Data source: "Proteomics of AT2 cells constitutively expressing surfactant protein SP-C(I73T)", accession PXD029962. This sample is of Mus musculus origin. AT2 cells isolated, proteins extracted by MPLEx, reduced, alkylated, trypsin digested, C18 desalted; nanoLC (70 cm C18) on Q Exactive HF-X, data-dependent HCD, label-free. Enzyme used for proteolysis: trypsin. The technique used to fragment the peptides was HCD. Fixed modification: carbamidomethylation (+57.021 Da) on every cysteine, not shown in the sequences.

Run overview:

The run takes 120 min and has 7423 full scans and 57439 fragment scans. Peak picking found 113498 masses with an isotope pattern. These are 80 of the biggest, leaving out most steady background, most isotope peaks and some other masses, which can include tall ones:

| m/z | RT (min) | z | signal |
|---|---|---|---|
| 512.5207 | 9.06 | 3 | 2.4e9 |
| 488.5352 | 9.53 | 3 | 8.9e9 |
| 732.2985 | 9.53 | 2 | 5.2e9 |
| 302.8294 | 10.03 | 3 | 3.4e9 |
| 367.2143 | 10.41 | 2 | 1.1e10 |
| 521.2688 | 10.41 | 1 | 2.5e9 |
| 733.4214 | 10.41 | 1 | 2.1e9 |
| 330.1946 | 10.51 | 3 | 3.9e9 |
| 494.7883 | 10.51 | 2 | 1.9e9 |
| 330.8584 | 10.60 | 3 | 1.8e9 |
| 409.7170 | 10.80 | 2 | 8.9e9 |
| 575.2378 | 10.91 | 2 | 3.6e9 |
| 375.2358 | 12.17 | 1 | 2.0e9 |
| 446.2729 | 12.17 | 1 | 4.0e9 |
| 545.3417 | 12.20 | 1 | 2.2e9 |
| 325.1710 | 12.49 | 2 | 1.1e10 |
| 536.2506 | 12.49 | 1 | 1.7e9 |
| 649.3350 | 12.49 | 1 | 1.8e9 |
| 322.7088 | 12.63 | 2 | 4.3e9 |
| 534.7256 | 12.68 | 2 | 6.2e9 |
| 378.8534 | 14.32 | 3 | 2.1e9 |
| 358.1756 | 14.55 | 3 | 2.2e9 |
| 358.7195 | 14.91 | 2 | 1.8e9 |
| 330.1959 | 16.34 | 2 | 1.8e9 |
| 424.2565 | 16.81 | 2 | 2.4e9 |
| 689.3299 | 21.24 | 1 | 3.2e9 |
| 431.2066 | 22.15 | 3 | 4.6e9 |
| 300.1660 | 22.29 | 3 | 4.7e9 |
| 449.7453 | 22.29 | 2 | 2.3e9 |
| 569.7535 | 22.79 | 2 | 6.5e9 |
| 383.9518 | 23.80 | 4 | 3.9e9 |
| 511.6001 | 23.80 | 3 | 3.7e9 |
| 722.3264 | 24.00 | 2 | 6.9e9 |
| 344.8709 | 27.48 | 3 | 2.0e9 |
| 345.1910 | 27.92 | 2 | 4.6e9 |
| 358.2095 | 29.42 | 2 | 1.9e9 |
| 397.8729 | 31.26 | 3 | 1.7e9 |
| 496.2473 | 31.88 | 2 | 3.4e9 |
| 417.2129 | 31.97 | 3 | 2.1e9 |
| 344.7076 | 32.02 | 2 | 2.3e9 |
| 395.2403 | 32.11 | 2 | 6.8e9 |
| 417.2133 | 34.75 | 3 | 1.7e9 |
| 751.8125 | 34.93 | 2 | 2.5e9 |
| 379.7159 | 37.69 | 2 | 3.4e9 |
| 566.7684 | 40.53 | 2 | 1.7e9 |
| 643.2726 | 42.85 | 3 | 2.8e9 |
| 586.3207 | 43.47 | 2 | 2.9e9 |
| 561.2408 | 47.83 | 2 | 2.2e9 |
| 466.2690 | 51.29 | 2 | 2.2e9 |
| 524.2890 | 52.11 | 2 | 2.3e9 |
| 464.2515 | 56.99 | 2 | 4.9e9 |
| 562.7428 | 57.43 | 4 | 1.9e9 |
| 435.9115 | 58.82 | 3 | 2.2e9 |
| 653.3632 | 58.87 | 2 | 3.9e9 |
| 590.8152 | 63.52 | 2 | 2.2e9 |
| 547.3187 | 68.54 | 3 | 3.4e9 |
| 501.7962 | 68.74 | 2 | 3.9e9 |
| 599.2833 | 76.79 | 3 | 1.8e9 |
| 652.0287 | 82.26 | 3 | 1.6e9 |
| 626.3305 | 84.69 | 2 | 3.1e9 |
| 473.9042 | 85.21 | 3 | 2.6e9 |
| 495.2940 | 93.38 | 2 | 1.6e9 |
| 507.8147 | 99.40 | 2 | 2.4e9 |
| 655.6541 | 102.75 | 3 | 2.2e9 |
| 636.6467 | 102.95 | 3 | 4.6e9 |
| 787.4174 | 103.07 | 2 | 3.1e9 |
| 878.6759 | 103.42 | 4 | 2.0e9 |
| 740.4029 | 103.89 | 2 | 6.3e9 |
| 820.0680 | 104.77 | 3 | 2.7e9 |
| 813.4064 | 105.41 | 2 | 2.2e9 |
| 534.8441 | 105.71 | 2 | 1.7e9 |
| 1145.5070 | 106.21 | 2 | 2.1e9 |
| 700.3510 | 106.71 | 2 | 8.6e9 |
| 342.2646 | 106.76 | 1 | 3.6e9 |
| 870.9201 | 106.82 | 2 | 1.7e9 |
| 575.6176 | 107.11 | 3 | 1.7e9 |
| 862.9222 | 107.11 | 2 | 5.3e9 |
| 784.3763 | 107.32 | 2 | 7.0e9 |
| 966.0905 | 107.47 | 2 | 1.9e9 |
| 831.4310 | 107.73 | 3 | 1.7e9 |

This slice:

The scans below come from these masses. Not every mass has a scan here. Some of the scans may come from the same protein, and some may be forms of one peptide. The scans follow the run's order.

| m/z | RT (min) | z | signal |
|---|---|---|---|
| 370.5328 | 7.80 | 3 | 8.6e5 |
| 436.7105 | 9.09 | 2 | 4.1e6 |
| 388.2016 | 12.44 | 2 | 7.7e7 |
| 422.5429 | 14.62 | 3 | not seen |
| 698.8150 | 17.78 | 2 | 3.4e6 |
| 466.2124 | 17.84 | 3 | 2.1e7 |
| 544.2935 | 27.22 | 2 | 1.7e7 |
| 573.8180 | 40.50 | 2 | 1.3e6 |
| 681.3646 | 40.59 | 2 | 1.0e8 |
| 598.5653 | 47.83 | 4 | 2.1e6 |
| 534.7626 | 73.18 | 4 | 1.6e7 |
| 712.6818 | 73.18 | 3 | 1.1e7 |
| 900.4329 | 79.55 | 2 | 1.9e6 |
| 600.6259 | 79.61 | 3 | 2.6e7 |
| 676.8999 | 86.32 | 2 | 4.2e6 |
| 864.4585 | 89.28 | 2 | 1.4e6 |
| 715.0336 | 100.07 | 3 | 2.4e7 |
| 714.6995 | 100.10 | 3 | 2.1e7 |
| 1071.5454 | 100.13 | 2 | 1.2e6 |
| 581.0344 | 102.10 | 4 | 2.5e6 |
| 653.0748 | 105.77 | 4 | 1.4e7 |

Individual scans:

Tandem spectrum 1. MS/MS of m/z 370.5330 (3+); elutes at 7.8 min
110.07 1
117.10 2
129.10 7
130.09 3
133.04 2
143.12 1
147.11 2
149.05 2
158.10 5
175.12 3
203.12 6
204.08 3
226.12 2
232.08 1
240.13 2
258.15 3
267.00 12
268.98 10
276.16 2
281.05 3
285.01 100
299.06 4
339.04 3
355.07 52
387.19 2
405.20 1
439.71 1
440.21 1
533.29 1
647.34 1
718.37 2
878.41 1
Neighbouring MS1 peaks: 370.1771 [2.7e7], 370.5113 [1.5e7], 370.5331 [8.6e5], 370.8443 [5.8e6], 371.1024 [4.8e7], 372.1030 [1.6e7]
Peptide candidates:
1. APNGQRPVDR (prob. 0.60)
2. ARGPPPGAEEK selected as M+1 (prob. 0.10)
From: Lysophosphatidic acid phosphatase type 6 (Acp6, Q8BP40), if the peptide is right
Peaks accounted for (best match): 175.12 is y1
Further peaks fit a co-eluting peptide: MVCANKEEK, 3+, precursor 370.18. Ions: 147.11 is y1, 276.16 is y2, 405.20 is y3, 533.29 is y4, 647.34 is y5, 718.37 is y6, 878.41 is y7

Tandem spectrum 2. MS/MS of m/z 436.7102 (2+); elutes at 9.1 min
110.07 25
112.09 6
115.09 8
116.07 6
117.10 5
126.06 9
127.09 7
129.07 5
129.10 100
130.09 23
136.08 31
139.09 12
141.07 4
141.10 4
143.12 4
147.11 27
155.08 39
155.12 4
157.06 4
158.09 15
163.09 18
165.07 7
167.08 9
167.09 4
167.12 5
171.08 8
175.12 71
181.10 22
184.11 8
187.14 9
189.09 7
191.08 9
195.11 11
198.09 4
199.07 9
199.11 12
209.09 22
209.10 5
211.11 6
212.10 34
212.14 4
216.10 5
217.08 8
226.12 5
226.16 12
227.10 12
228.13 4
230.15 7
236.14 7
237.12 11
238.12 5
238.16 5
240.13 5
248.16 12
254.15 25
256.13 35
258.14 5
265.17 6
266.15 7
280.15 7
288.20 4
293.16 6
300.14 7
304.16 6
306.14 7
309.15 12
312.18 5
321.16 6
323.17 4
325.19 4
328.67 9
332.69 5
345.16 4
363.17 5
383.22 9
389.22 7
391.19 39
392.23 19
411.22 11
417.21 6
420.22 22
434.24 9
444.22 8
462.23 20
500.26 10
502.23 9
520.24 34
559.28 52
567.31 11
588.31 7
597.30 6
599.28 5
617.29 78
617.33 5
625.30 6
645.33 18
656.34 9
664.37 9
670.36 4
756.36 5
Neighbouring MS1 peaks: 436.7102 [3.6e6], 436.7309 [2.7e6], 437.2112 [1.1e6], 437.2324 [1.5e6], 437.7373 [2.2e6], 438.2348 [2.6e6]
Peptide candidates:
1. ESPPSAER (prob. 0.98)
From: Tensin-3 (Tns3, Q5SSZ5)
Peaks accounted for: 112.09 is imm(R-NH3), 158.09 is y1-NH3, 175.12 is y1, 189.09 is a2, 199.07 is b2-H2O, 217.08 is b2, 280.15 is y5^2, 304.16 is y2, 328.67 is y6^2, 444.22 is y4-H2O, 462.23 is y4, 559.28 is y5, 656.34 is y6

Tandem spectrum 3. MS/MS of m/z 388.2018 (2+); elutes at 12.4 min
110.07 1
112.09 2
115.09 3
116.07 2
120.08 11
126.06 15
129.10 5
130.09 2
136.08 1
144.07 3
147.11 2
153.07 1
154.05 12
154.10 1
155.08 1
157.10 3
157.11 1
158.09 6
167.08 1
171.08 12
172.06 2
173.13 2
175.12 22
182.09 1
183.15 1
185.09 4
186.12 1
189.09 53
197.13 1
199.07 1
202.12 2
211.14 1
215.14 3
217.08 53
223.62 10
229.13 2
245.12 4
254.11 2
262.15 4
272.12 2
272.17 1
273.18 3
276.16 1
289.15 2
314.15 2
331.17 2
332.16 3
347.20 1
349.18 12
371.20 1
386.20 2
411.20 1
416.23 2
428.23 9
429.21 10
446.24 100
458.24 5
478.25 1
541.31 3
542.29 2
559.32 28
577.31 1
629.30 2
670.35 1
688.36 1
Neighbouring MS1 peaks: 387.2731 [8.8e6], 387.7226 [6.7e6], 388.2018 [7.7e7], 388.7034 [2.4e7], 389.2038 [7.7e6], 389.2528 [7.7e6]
Peptide candidates:
1. SELPSSR (prob. 0.99)
From: Echinoderm microtubule-associated protein-like 2 (Eml2, Q7TNG5)
Peaks accounted for: 112.09 is imm(R-NH3), 157.10 is int PS-CO, 157.11 is y1-H2O, 158.09 is y1-NH3, 167.08 is int PS-H2O, 175.12 is y1, 183.15 is int LP-CO, 185.09 is int PS, 189.09 is a2, 199.07 is b2-H2O, 211.14 is int LP, 217.08 is b2, 223.62 is y4^2, 245.12 is y2-NH3, 254.11 is int PSS-H2O, 262.15 is y2, 272.12 is int PSS, 331.17 is y3-H2O, 332.16 is y3-NH3, 349.18 is y3, 428.23 is y4-H2O, 429.21 is y4-NH3, 446.24 is y4, 541.31 is y5-H2O, 542.29 is y5-NH3, 559.32 is y5, 670.35 is y6-H2O, 688.36 is y6

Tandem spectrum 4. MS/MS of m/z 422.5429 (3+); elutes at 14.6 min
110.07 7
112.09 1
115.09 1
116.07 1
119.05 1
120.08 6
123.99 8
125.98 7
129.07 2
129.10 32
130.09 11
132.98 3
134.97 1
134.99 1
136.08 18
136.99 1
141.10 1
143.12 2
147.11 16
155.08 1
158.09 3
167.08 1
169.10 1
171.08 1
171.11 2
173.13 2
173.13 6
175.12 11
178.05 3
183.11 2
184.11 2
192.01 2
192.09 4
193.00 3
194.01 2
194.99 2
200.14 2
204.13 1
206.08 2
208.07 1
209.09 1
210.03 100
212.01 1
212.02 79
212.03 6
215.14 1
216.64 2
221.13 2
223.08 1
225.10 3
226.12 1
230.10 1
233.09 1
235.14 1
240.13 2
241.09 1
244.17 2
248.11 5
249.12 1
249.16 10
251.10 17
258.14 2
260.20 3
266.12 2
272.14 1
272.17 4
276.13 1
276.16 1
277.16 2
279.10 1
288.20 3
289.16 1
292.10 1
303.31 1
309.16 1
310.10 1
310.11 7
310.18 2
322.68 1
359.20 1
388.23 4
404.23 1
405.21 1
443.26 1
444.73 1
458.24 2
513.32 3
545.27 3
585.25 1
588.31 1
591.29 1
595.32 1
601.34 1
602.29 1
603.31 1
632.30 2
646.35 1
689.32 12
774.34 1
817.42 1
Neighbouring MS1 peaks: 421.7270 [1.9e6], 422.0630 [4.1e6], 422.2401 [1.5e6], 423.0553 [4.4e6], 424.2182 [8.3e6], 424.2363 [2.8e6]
Peptide candidates:
1. DYVAKGEDVNR (prob. 0.90)
From: Myotrophin (Mtpn, P62774)
Peaks accounted for: 112.09 is imm(R-NH3), 136.08 is imm(Y), 158.09 is y1-NH3, 175.12 is y1, 251.10 is a2, 272.14 is y2-NH3, 279.10 is b2, 289.16 is y2, 388.23 is y3, 444.73 is y8^2, 632.30 is y5, 689.32 is y6, 817.42 is y7

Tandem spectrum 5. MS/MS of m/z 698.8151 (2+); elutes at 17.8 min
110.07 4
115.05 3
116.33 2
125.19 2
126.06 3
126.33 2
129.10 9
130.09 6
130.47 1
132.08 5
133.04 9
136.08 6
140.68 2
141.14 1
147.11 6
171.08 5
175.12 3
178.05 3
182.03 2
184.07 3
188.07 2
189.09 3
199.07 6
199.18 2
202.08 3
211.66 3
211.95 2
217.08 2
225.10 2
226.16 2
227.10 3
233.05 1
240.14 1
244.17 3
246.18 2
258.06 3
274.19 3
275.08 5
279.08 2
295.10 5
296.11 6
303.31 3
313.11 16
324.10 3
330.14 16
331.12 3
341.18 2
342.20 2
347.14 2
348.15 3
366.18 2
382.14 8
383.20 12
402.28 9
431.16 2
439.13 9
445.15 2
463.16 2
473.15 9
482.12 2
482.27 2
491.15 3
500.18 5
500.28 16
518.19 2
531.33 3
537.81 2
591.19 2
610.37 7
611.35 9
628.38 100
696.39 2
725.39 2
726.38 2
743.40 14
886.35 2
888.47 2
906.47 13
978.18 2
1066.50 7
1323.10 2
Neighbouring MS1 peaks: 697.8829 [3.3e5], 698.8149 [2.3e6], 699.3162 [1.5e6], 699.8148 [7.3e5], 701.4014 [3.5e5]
Peptide candidates:
1. ESNCYDPERVK (prob. 0.99)
From: Clathrin heavy chain 1 (Cltc, Q68FD5)
Peaks accounted for: 129.10 is y1-H2O, 130.09 is y1-NH3, 133.04 is imm(C(cam)), 136.08 is imm(Y), 147.11 is y1, 184.07 is int SN-H2O, 189.09 is a2, 199.07 is b2-H2O, 202.08 is int SN, 217.08 is b2, 227.10 is int PE, 246.18 is y2, 275.08 is int NC, 296.11 is int CY-CO, 313.11 is b3-H2O, 324.10 is int CY, 331.12 is b3, 383.20 is int PER, 402.28 is y3, 439.13 is int CYD, 463.16 is a4, 473.15 is b4-H2O, 482.27 is int PERV, 491.15 is b4, 531.33 is y4, 610.37 is y5-H2O, 611.35 is y5-NH3, 628.38 is y5, 725.39 is y6-H2O, 726.38 is y6-NH3, 743.40 is y6, 906.47 is y7, 1066.50 is y8

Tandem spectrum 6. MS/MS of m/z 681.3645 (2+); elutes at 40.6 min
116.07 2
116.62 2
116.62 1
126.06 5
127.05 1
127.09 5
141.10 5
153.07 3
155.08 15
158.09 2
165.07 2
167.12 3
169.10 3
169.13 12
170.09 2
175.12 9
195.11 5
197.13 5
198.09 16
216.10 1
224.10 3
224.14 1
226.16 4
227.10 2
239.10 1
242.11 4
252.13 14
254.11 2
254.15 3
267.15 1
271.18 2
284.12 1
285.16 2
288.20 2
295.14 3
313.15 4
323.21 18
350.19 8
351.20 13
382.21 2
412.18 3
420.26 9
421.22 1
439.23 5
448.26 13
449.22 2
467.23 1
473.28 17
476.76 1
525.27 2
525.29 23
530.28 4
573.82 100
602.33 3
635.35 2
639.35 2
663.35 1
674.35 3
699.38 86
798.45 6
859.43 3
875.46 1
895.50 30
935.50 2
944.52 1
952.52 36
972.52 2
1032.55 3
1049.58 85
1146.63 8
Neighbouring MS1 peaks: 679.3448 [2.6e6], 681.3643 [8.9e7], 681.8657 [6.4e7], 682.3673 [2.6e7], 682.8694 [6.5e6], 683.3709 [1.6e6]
Peptide candidates:
1. GSAPPGPVPEGQIR (prob. 0.99)
From: Glutathione S-transferase omega-1 (Gsto1, O09131)
Peaks accounted for: 127.05 is b2-H2O, 127.09 is int PG-CO, 141.10 is int AP-CO, 155.08 is int PG, 158.09 is y1-NH3, 167.12 is int PP-CO, 169.10 is int AP, 169.13 is int PV-CO, 175.12 is y1, 195.11 is int PP, 197.13 is int PV, 198.09 is b3-H2O, 216.10 is b3, 227.10 is int PE, 252.13 is int PPG, 254.15 is int GPV, 271.18 is y2-NH3, 284.12 is int PEG, 285.16 is a4, 288.20 is y2, 295.14 is b4-H2O, 313.15 is b4, 351.20 is int PGPV, 412.18 is int PEGQ, 439.23 is a6, 448.26 is y8^2, 449.22 is b6-H2O, 467.23 is b6, 473.28 is y4, 476.76 is y9^2, 525.27 is int PEGQI, 525.29 is y10^2, 573.82 is y11^2, 602.33 is y5, 635.35 is a8, 663.35 is b8, 699.38 is y6, 798.45 is y7, 895.50 is y8, 935.50 is y9-NH3, 952.52 is y9, 1032.55 is y10-NH3, 1049.58 is y10, 1146.63 is y11

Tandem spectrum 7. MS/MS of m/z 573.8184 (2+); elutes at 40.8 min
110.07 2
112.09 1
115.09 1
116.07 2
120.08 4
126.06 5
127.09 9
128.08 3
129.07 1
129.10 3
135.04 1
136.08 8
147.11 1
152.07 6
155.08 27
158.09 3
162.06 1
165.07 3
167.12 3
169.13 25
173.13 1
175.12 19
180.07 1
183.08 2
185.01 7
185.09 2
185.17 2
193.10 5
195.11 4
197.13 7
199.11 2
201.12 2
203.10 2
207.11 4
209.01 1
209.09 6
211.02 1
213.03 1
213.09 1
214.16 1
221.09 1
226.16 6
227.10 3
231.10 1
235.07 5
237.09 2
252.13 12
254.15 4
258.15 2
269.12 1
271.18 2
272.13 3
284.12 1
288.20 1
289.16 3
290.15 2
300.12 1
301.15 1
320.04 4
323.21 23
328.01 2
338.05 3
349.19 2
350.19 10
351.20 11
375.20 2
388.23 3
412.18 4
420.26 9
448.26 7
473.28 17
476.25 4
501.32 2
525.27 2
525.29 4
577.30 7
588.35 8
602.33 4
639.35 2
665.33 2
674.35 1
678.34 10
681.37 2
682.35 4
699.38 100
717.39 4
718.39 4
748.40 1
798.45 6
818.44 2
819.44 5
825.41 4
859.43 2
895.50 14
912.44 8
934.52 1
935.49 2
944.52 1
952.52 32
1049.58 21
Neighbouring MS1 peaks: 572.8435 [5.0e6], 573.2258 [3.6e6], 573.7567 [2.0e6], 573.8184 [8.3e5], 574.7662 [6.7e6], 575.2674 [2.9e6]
Relative to scan 6, this peptide measures about 215.09 Da lighter. Recurring here: that scan's y4, y5, y6, y7, y8, y9, y10 and y10^2. Moved by the same mass: scan 6's b6 to 252.13 (b3 here), b8 to 448.26 (b5 here).
Peptide candidates:
1. PPGPVPEGQIR (prob. 0.99)
From: Glutathione S-transferase omega-1 (Gsto1, O09131)
Peaks accounted for: 112.09 is imm(R-NH3), 127.09 is int PG-CO, 155.08 is int PG, 158.09 is y1-NH3, 167.12 is a2, 169.13 is int PV-CO, 175.12 is y1, 195.11 is b2, 197.13 is int PV, 199.11 is int PE-CO, 209.09 is int PE-H2O, 227.10 is int PE, 252.13 is b3, 254.15 is int GPV, 271.18 is y2-NH3, 284.12 is int PEG, 288.20 is y2, 349.19 is b4, 350.19 is y6^2, 351.20 is int PGPV, 412.18 is int PEGQ, 420.26 is a5, 448.26 is b5, 473.28 is y4, 525.27 is int PEGQI, 525.29 is y10^2, 577.30 is int PGPVPE, 602.33 is y5, 674.35 is b7, 681.37 is y6-H2O, 682.35 is y6-NH3, 699.38 is y6, 798.45 is y7, 859.43 is b9, 895.50 is y8, 934.52 is y9-H2O, 935.49 is y9-NH3, 952.52 is y9, 1049.58 is y10

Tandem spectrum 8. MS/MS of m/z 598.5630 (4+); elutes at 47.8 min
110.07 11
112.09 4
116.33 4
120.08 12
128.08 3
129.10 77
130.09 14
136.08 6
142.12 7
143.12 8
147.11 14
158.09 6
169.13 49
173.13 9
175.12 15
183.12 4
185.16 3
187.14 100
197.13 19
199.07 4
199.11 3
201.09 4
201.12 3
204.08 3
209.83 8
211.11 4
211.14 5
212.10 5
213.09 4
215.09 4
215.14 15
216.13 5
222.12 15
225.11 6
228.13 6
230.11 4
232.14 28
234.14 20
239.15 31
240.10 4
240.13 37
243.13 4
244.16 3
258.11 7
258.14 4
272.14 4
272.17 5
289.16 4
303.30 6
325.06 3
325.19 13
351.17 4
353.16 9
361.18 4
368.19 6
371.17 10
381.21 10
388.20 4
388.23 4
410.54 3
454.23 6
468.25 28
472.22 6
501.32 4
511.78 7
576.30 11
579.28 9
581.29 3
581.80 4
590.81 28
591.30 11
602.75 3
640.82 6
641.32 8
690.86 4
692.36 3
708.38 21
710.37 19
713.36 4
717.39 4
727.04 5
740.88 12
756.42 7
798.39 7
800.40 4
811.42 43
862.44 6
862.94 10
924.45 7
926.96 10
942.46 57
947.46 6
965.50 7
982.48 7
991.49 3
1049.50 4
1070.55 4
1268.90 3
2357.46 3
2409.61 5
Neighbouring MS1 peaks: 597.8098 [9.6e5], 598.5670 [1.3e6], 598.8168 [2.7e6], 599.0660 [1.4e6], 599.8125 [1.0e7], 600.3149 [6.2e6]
Peptide candidates:
1. TLPVQEKDTVEESARPHLEGR (prob. 0.99)
From: NADH:ubiquinone oxidoreductase core subunit V3 (Ndufv3, Q3U422)
Peaks accounted for: 110.07 is imm(H), 112.09 is imm(R-NH3), 158.09 is y1-NH3, 175.12 is y1, 187.14 is a2, 197.13 is b2-H2O, 215.14 is b2, 232.14 is y2, 325.19 is int PVQ, 361.18 is y3, 454.23 is int PVQE, 511.78 is y9^2, 576.30 is y10^2, 640.82 is y11^2, 641.32 is y11^2 iso1, 708.38 is y6, 740.88 is y13^2, 798.39 is y14^2, 862.44 is y15^2, 862.94 is y15^2 iso1, 926.96 is y16^2, 982.48 is y17-NH3^2

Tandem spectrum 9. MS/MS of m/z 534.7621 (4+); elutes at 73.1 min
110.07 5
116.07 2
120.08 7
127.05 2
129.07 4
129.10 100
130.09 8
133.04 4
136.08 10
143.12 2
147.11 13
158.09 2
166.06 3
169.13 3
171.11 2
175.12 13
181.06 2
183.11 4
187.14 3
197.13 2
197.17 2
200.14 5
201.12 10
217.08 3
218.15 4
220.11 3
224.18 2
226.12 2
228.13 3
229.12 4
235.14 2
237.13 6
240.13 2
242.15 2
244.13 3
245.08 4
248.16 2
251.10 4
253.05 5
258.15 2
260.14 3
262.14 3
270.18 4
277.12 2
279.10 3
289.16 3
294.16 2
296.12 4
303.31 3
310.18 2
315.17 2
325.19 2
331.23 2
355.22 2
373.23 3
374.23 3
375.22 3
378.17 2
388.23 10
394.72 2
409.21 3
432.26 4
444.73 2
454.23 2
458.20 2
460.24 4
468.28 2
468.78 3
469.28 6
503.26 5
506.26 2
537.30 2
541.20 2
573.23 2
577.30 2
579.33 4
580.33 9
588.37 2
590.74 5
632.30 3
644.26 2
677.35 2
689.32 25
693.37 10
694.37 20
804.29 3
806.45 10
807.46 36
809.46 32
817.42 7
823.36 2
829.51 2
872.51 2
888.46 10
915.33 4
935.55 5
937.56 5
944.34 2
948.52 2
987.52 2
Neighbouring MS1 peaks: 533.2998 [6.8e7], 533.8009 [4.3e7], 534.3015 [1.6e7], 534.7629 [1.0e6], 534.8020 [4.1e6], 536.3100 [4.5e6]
Compared with scan 4, this peptide measures about 870.41 Da heavier. Recurring here: scan 4's y1, y2, y3, y5, y6, y7 and y8^2.
Peptide candidates:
1. NGDLDEVKDYVAKGEDVNR (prob. 0.99)
From: Myotrophin (Mtpn, P62774)
Peaks accounted for: 136.08 is imm(Y), 158.09 is y1-NH3, 175.12 is y1, 289.16 is y2, 388.23 is y3, 409.21 is y7^2, 444.73 is y8^2, 503.26 is y4, 632.30 is y5, 689.32 is y6, 817.42 is y7, 888.46 is y8, 987.52 is y9

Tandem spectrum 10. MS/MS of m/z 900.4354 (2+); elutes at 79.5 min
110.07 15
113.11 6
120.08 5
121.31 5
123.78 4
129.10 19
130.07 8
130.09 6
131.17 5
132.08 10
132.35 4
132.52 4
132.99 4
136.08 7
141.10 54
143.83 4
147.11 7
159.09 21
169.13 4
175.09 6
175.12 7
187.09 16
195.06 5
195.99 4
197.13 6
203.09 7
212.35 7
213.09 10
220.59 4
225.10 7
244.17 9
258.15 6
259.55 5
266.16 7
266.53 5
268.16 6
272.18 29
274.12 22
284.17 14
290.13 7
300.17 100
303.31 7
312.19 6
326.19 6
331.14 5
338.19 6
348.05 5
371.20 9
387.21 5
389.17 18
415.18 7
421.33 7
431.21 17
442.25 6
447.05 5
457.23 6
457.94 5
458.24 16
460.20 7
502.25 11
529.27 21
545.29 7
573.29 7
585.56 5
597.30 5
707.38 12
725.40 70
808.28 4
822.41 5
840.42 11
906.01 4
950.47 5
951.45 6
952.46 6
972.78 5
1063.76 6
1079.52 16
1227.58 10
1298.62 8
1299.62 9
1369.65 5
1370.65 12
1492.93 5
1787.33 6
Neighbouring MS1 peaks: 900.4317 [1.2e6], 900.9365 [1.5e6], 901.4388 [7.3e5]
Peptide candidates:
1. LWMAAMQQDPVASSHK (prob. 0.99)
From: Glutathione S-transferase omega-1 (Gsto1, O09131)
Peaks accounted for: 110.07 is imm(H), 129.10 is y1-H2O, 130.09 is y1-NH3, 147.11 is y1, 159.09 is imm(W), 169.13 is int PV-CO, 175.09 is int MA-CO, 197.13 is int PV, 203.09 is int MA, 213.09 is int DP, 225.10 is int SH, 258.15 is int VAS, 266.16 is y2-H2O, 268.16 is int PVA, 272.18 is a2, 274.12 is int MAA, 284.17 is y2, 300.17 is b2, 331.14 is int AMQ, 371.20 is y3, 389.17 is int WMA, 431.21 is b3, 458.24 is y4, 460.20 is int WMAA, 502.25 is b4, 529.27 is y5, 545.29 is a5, 573.29 is b5, 707.38 is y7-H2O, 725.40 is y7, 822.41 is y8-H2O, 840.42 is y8, 950.47 is y9-H2O, 951.45 is y9-NH3, 952.46 is y9-NH3 iso1, 1079.52 is y10-NH3, 1227.58 is y11, 1298.62 is y12, 1299.62 is y12 iso1, 1369.65 is y13

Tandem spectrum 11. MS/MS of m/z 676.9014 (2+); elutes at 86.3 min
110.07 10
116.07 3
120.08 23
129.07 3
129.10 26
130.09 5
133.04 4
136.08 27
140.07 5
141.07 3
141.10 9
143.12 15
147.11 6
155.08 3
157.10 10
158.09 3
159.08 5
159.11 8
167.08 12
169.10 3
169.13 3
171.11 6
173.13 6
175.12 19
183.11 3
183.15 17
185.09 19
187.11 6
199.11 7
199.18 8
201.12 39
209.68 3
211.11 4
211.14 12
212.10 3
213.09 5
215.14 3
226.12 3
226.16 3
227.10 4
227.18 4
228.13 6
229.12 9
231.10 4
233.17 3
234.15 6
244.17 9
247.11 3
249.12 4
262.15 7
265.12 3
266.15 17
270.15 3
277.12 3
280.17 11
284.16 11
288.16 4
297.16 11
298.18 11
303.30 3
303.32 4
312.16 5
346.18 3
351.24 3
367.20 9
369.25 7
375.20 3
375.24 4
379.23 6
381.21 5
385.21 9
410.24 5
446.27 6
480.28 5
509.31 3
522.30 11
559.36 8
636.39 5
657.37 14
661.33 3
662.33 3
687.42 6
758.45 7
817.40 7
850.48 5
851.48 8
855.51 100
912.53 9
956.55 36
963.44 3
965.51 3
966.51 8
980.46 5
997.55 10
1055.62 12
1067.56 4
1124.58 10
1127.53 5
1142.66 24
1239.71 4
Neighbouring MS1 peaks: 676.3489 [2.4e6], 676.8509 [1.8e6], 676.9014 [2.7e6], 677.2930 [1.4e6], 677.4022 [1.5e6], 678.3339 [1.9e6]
Peptide candidates:
1. LPSVTPAQIVTAR (prob. 0.99)
From: Radial spoke head protein 4 homolog A (Rsph4a, Q8BYM7)
Peaks accounted for: 158.09 is y1-NH3, 175.12 is y1, 183.15 is a2, 211.14 is b2, 266.15 is int PSV-H2O, 270.15 is int TPA, 280.17 is b3-H2O, 284.16 is int PSV, 288.16 is int SVT, 297.16 is int PAQ, 298.18 is b3, 379.23 is b4-H2O, 385.21 is int PSVT, 410.24 is int PAQI, 446.27 is y4, 480.28 is b5-H2O, 509.31 is int PAQIV, 559.36 is y5, 687.42 is y6, 758.45 is y7, 855.51 is y8, 956.55 is y9, 1055.62 is y10, 1142.66 is y11, 1239.71 is y12
Further peaks fit a co-eluting peptide: DLGTDSQIFISR, 2+, precursor 676.35. Ions: 229.12 is b2, 262.15 is y2, 375.24 is y3, 522.30 is y4, 850.48 is y7, 965.51 is y8

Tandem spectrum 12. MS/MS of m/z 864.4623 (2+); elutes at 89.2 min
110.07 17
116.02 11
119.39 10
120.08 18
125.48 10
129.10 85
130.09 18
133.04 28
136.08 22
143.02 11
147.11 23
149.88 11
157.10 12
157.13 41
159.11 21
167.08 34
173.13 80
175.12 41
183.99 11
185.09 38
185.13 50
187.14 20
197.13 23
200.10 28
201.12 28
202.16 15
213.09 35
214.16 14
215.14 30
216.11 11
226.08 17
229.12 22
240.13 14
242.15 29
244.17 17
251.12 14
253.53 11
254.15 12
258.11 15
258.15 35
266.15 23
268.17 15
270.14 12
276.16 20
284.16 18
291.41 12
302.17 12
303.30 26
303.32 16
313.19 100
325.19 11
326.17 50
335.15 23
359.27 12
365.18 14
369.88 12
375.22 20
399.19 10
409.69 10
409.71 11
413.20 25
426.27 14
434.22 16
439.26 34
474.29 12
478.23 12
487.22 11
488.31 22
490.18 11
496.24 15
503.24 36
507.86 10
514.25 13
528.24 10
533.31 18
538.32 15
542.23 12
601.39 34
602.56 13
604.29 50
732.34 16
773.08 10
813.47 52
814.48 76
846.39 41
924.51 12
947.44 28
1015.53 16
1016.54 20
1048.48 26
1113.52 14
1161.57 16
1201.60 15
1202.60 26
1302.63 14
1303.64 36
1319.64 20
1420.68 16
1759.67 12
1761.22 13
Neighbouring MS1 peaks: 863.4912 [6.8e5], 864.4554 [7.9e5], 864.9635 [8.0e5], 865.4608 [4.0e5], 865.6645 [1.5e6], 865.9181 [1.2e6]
Peptide candidates:
1. LAQLTGESDPDLLVEK (prob. 0.99)
From: Outer dynein arm-docking complex subunit 1 (Odad1, Q3UX62)
Peaks accounted for: 129.10 is y1-H2O, 130.09 is y1-NH3, 147.11 is y1, 157.13 is a2, 185.13 is b2, 258.15 is y2-H2O, 276.16 is y2, 313.19 is b3, 326.17 is int PDL, 375.22 is y3, 426.27 is b4, 439.26 is int PDLL, 488.31 is y4, 538.32 is int PDLLV, 601.39 is y5, 813.47 is y7, 1015.53 is y9, 1016.54 is y9 iso1, 1201.60 is y11

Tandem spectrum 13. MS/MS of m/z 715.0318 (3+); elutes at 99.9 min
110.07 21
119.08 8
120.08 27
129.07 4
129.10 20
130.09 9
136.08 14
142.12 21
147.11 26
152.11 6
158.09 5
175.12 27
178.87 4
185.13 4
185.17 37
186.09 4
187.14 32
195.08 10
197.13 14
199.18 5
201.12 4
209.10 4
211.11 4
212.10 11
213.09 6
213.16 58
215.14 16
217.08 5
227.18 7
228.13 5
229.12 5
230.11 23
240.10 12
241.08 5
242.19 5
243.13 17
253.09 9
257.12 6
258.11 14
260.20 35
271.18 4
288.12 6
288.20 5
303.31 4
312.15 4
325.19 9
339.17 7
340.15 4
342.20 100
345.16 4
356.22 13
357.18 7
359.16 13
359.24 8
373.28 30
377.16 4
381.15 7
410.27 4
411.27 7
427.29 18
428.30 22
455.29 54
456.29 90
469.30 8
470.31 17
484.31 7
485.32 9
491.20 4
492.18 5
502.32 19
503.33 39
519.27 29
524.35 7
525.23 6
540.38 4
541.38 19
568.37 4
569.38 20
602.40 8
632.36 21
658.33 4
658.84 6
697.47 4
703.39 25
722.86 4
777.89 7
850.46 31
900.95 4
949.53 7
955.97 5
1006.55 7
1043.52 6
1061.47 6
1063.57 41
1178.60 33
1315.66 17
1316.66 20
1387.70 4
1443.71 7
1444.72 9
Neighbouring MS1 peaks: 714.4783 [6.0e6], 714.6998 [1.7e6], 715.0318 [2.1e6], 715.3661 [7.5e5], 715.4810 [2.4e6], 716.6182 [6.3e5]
Peptide candidates:
1. ITQEVQGAHDGGVFALCALR selected as M+1 (prob. 0.85)
2. ITQEVQ[+0.9840]GAHDGGVFALCALR (prob. 0.05)
From: Echinoderm microtubule-associated protein-like 2 (Eml2, Q7TNG5)
Peaks accounted for (best match): 110.07 is imm(H), 120.08 is imm(F), 158.09 is y1-NH3, 175.12 is y1, 187.14 is a2, 197.13 is b2-H2O, 215.14 is b2, 257.12 is int QGA, 271.18 is y2-NH3, 288.20 is y2, 325.19 is b3-H2O, 339.17 is int QEV-H2O, 345.16 is int ALC, 357.18 is int QEV, 359.16 is int TQE, 359.24 is y3, 381.15 is int GAHD, 519.27 is y4, 632.36 is y5, 658.33 is y12^2, 658.84 is y12^2 iso1, 703.39 is y6, 850.46 is y7, 949.53 is y8, 955.97 is y18-NH3^2, 1006.55 is y9, 1063.57 is y10, 1178.60 is y11, 1315.66 is y12, 1316.66 is y12 iso1, 1443.71 is y14, 1444.72 is y14 iso1

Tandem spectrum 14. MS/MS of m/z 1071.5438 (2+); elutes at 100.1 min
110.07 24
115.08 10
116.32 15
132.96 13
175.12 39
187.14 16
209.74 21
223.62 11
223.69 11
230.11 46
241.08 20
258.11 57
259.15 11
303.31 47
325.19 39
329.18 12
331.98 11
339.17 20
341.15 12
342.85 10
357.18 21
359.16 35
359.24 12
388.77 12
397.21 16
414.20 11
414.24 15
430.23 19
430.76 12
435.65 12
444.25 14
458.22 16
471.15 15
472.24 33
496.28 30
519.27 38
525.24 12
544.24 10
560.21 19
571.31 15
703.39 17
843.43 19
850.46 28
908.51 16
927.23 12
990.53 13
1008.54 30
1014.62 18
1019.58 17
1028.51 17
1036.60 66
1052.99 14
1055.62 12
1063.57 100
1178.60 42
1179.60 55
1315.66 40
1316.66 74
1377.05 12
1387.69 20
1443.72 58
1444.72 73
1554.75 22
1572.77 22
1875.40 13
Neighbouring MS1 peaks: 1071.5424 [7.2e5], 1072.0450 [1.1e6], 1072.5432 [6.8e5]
Peptide candidates:
1. ITQEVQGAHDGGVFALCALR (prob. 0.99)
From: Echinoderm microtubule-associated protein-like 2 (Eml2, Q7TNG5)
Peaks accounted for: 110.07 is imm(H), 175.12 is y1, 187.14 is a2, 325.19 is b3-H2O, 339.17 is int QEV-H2O, 341.15 is int TQE-H2O, 357.18 is int QEV, 359.16 is int TQE, 359.24 is y3, 414.20 is int EVQG, 444.25 is a4, 458.22 is int TQEV, 472.24 is b4, 519.27 is y4, 571.31 is b5, 703.39 is y6, 850.46 is y7, 1063.57 is y10, 1178.60 is y11, 1179.60 is y11 iso1, 1315.66 is y12, 1443.72 is y14, 1444.72 is y14 iso1, 1554.75 is y15-NH3

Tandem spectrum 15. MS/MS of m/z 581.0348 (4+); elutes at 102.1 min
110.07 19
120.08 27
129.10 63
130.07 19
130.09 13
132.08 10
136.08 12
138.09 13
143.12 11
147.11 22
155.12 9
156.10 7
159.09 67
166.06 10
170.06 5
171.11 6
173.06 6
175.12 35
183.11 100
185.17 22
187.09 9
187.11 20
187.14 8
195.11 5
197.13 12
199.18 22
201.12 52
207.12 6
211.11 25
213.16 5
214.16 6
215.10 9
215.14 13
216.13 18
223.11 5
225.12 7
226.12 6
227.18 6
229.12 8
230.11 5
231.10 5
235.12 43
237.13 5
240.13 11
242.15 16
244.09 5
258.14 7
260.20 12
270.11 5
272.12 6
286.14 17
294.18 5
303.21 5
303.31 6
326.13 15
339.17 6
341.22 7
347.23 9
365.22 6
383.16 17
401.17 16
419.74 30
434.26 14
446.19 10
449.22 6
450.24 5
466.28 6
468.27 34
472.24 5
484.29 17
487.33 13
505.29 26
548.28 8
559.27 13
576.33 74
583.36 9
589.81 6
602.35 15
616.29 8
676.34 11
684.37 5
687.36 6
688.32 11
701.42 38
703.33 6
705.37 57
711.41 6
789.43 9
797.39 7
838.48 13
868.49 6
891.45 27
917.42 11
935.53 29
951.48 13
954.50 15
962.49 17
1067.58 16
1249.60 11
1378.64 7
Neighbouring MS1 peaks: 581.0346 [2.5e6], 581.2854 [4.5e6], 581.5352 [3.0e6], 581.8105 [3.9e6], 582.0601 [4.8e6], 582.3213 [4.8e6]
Peptide candidates:
1. EVDGLDVSKEGTEAWEAAMKR (prob. 0.99)
From: Cytoplasmic dynein 1 heavy chain 1 (Dync1h1, Q9JHU4)
Peaks accounted for: 159.09 is imm(W), 175.12 is y1, 201.12 is a2, 211.11 is b2-H2O, 229.12 is b2, 272.12 is int VDG, 286.14 is int DGL, 303.21 is y2, 326.13 is b3-H2O, 383.16 is b4-H2O, 401.17 is b4, 434.26 is y3, 472.24 is b9^2, 505.29 is y4, 576.33 is y5, 616.29 is y11-H2O^2, 687.36 is y6-H2O, 705.37 is y6, 797.39 is y14^2, 891.45 is y7, 962.49 is y8, 1249.60 is y11, 1378.64 is y12
Further peaks fit a co-eluting peptide: SDKDLETQVIQLNEQVHSLK, 4+, precursor 581.81. Ions: 147.11 is y1, 260.20 is y2, 347.23 is y3, 446.19 is b4, 484.29 is y4, 559.27 is b5, 583.36 is y5, 688.32 is b6, 711.41 is y6, 917.42 is b8, 954.50 is y8, 1067.58 is y9

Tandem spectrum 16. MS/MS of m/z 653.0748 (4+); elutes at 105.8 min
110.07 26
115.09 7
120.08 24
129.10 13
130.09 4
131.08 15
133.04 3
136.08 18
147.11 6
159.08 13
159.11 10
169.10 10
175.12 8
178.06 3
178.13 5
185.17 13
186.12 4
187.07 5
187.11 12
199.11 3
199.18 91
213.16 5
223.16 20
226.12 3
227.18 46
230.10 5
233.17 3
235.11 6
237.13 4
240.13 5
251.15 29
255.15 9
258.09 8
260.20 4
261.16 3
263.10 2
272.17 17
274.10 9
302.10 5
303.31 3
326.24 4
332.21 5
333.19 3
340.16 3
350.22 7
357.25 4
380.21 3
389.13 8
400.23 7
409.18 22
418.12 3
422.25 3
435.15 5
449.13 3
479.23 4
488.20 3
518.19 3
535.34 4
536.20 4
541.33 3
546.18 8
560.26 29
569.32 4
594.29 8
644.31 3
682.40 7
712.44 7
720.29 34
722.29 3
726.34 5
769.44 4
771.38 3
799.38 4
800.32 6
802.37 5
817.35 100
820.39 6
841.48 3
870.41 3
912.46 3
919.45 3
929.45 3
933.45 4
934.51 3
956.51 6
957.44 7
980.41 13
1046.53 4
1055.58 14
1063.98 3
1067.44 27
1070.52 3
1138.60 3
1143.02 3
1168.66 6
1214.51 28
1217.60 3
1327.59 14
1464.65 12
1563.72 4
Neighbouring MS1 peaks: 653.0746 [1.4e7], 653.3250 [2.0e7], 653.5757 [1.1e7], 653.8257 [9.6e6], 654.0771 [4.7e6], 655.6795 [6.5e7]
Peptide candidates:
1. LLVSADDFGKVHLFSYPCCQPR (prob. 0.99)
From: Echinoderm microtubule-associated protein-like 2 (Eml2, Q7TNG5)
Peaks accounted for: 110.07 is imm(H), 120.08 is imm(F), 131.08 is int SA-CO, 133.04 is imm(C(cam)), 136.08 is imm(Y), 159.08 is int SA, 159.11 is int VS-CO, 169.10 is int VS-H2O, 175.12 is y1, 185.17 is int LV-CO, 186.12 is int GK, 187.07 is int AD, 187.11 is int VS, 199.18 is a2, 213.16 is int LV, 223.16 is int HL-CO, 226.12 is int QP, 227.18 is b2, 230.10 is int PC-CO, 233.17 is int LF-CO, 235.11 is int FS, 237.13 is int VH, 251.15 is int HL, 255.15 is y2-NH3, 258.09 is int PC, 261.16 is int LF, 263.10 is int DF, 272.17 is y2, 274.10 is int SAD, 302.10 is int ADD, 326.24 is b3, 333.19 is int FGK, 350.22 is int VHL, 389.13 is int SADD, 400.23 is y3, 409.18 is y6^2, 418.12 is int PCC, 422.25 is int GKVH, 435.15 is int DDFG, 449.13 is int CCQ, 546.18 is int PCCQ, 560.26 is y4, 720.29 is y5, 800.32 is y6-NH3, 817.35 is y6, 980.41 is y7, 1067.44 is y8, 1214.51 is y9, 1327.59 is y10, 1464.65 is y11, 1563.72 is y12

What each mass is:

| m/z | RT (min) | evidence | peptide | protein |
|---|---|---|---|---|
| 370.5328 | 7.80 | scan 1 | APNGQRPVDR (uncertain) | Acp6, if the peptide is right |
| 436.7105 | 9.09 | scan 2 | ESPPSAER | Tns3 |
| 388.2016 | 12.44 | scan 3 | SELPSSR | Eml2 |
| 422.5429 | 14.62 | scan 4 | DYVAKGEDVNR | Mtpn |
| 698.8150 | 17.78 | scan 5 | ESNCYDPERVK | Cltc |
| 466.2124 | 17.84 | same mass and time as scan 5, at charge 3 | ESNCYDPERVK | Cltc |
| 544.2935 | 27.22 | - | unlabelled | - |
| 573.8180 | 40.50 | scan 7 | PPGPVPEGQIR | Gsto1 |
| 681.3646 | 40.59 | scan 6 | GSAPPGPVPEGQIR | Gsto1 |
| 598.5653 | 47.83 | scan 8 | TLPVQEKDTVEESARPHLEGR | Ndufv3 |
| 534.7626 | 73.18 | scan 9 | NGDLDEVKDYVAKGEDVNR | Mtpn |
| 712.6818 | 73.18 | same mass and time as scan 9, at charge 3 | NGDLDEVKDYVAKGEDVNR | Mtpn |
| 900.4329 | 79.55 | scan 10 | LWMAAMQQDPVASSHK | Gsto1 |
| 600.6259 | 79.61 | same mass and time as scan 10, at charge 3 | LWMAAMQQDPVASSHK | Gsto1 |
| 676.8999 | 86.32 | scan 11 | LPSVTPAQIVTAR | Rsph4a |
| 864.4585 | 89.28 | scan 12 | LAQLTGESDPDLLVEK | Odad1 |
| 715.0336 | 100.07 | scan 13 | ITQEVQGAHDGGVFALCALR selected as M+1 | Eml2 |
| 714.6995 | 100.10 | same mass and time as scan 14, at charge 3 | ITQEVQGAHDGGVFALCALR | Eml2 |
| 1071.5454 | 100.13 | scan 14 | ITQEVQGAHDGGVFALCALR | Eml2 |
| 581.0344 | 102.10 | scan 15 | EVDGLDVSKEGTEAWEAAMKR | Dync1h1 |
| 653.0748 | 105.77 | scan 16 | LLVSADDFGKVHLFSYPCCQPR | Eml2 |

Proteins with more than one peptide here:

- Scans 3, 13, 14 and 16: 3 peptides of Echinoderm microtubule-associated protein-like 2 (Eml2, Q7TNG5). These scans cover residues 48-54, 285-304 and 587-608 of its 649 residues.
- Scans 4 and 9: 2 peptides of Myotrophin (Mtpn, P62774). These scans cover residues 12-30 of its 118 residues.
- Scans 6, 7 and 10: 3 peptides of Glutathione S-transferase omega-1 (Gsto1, O09131). These scans cover residues 12-25 and 200-215 of its 240 residues.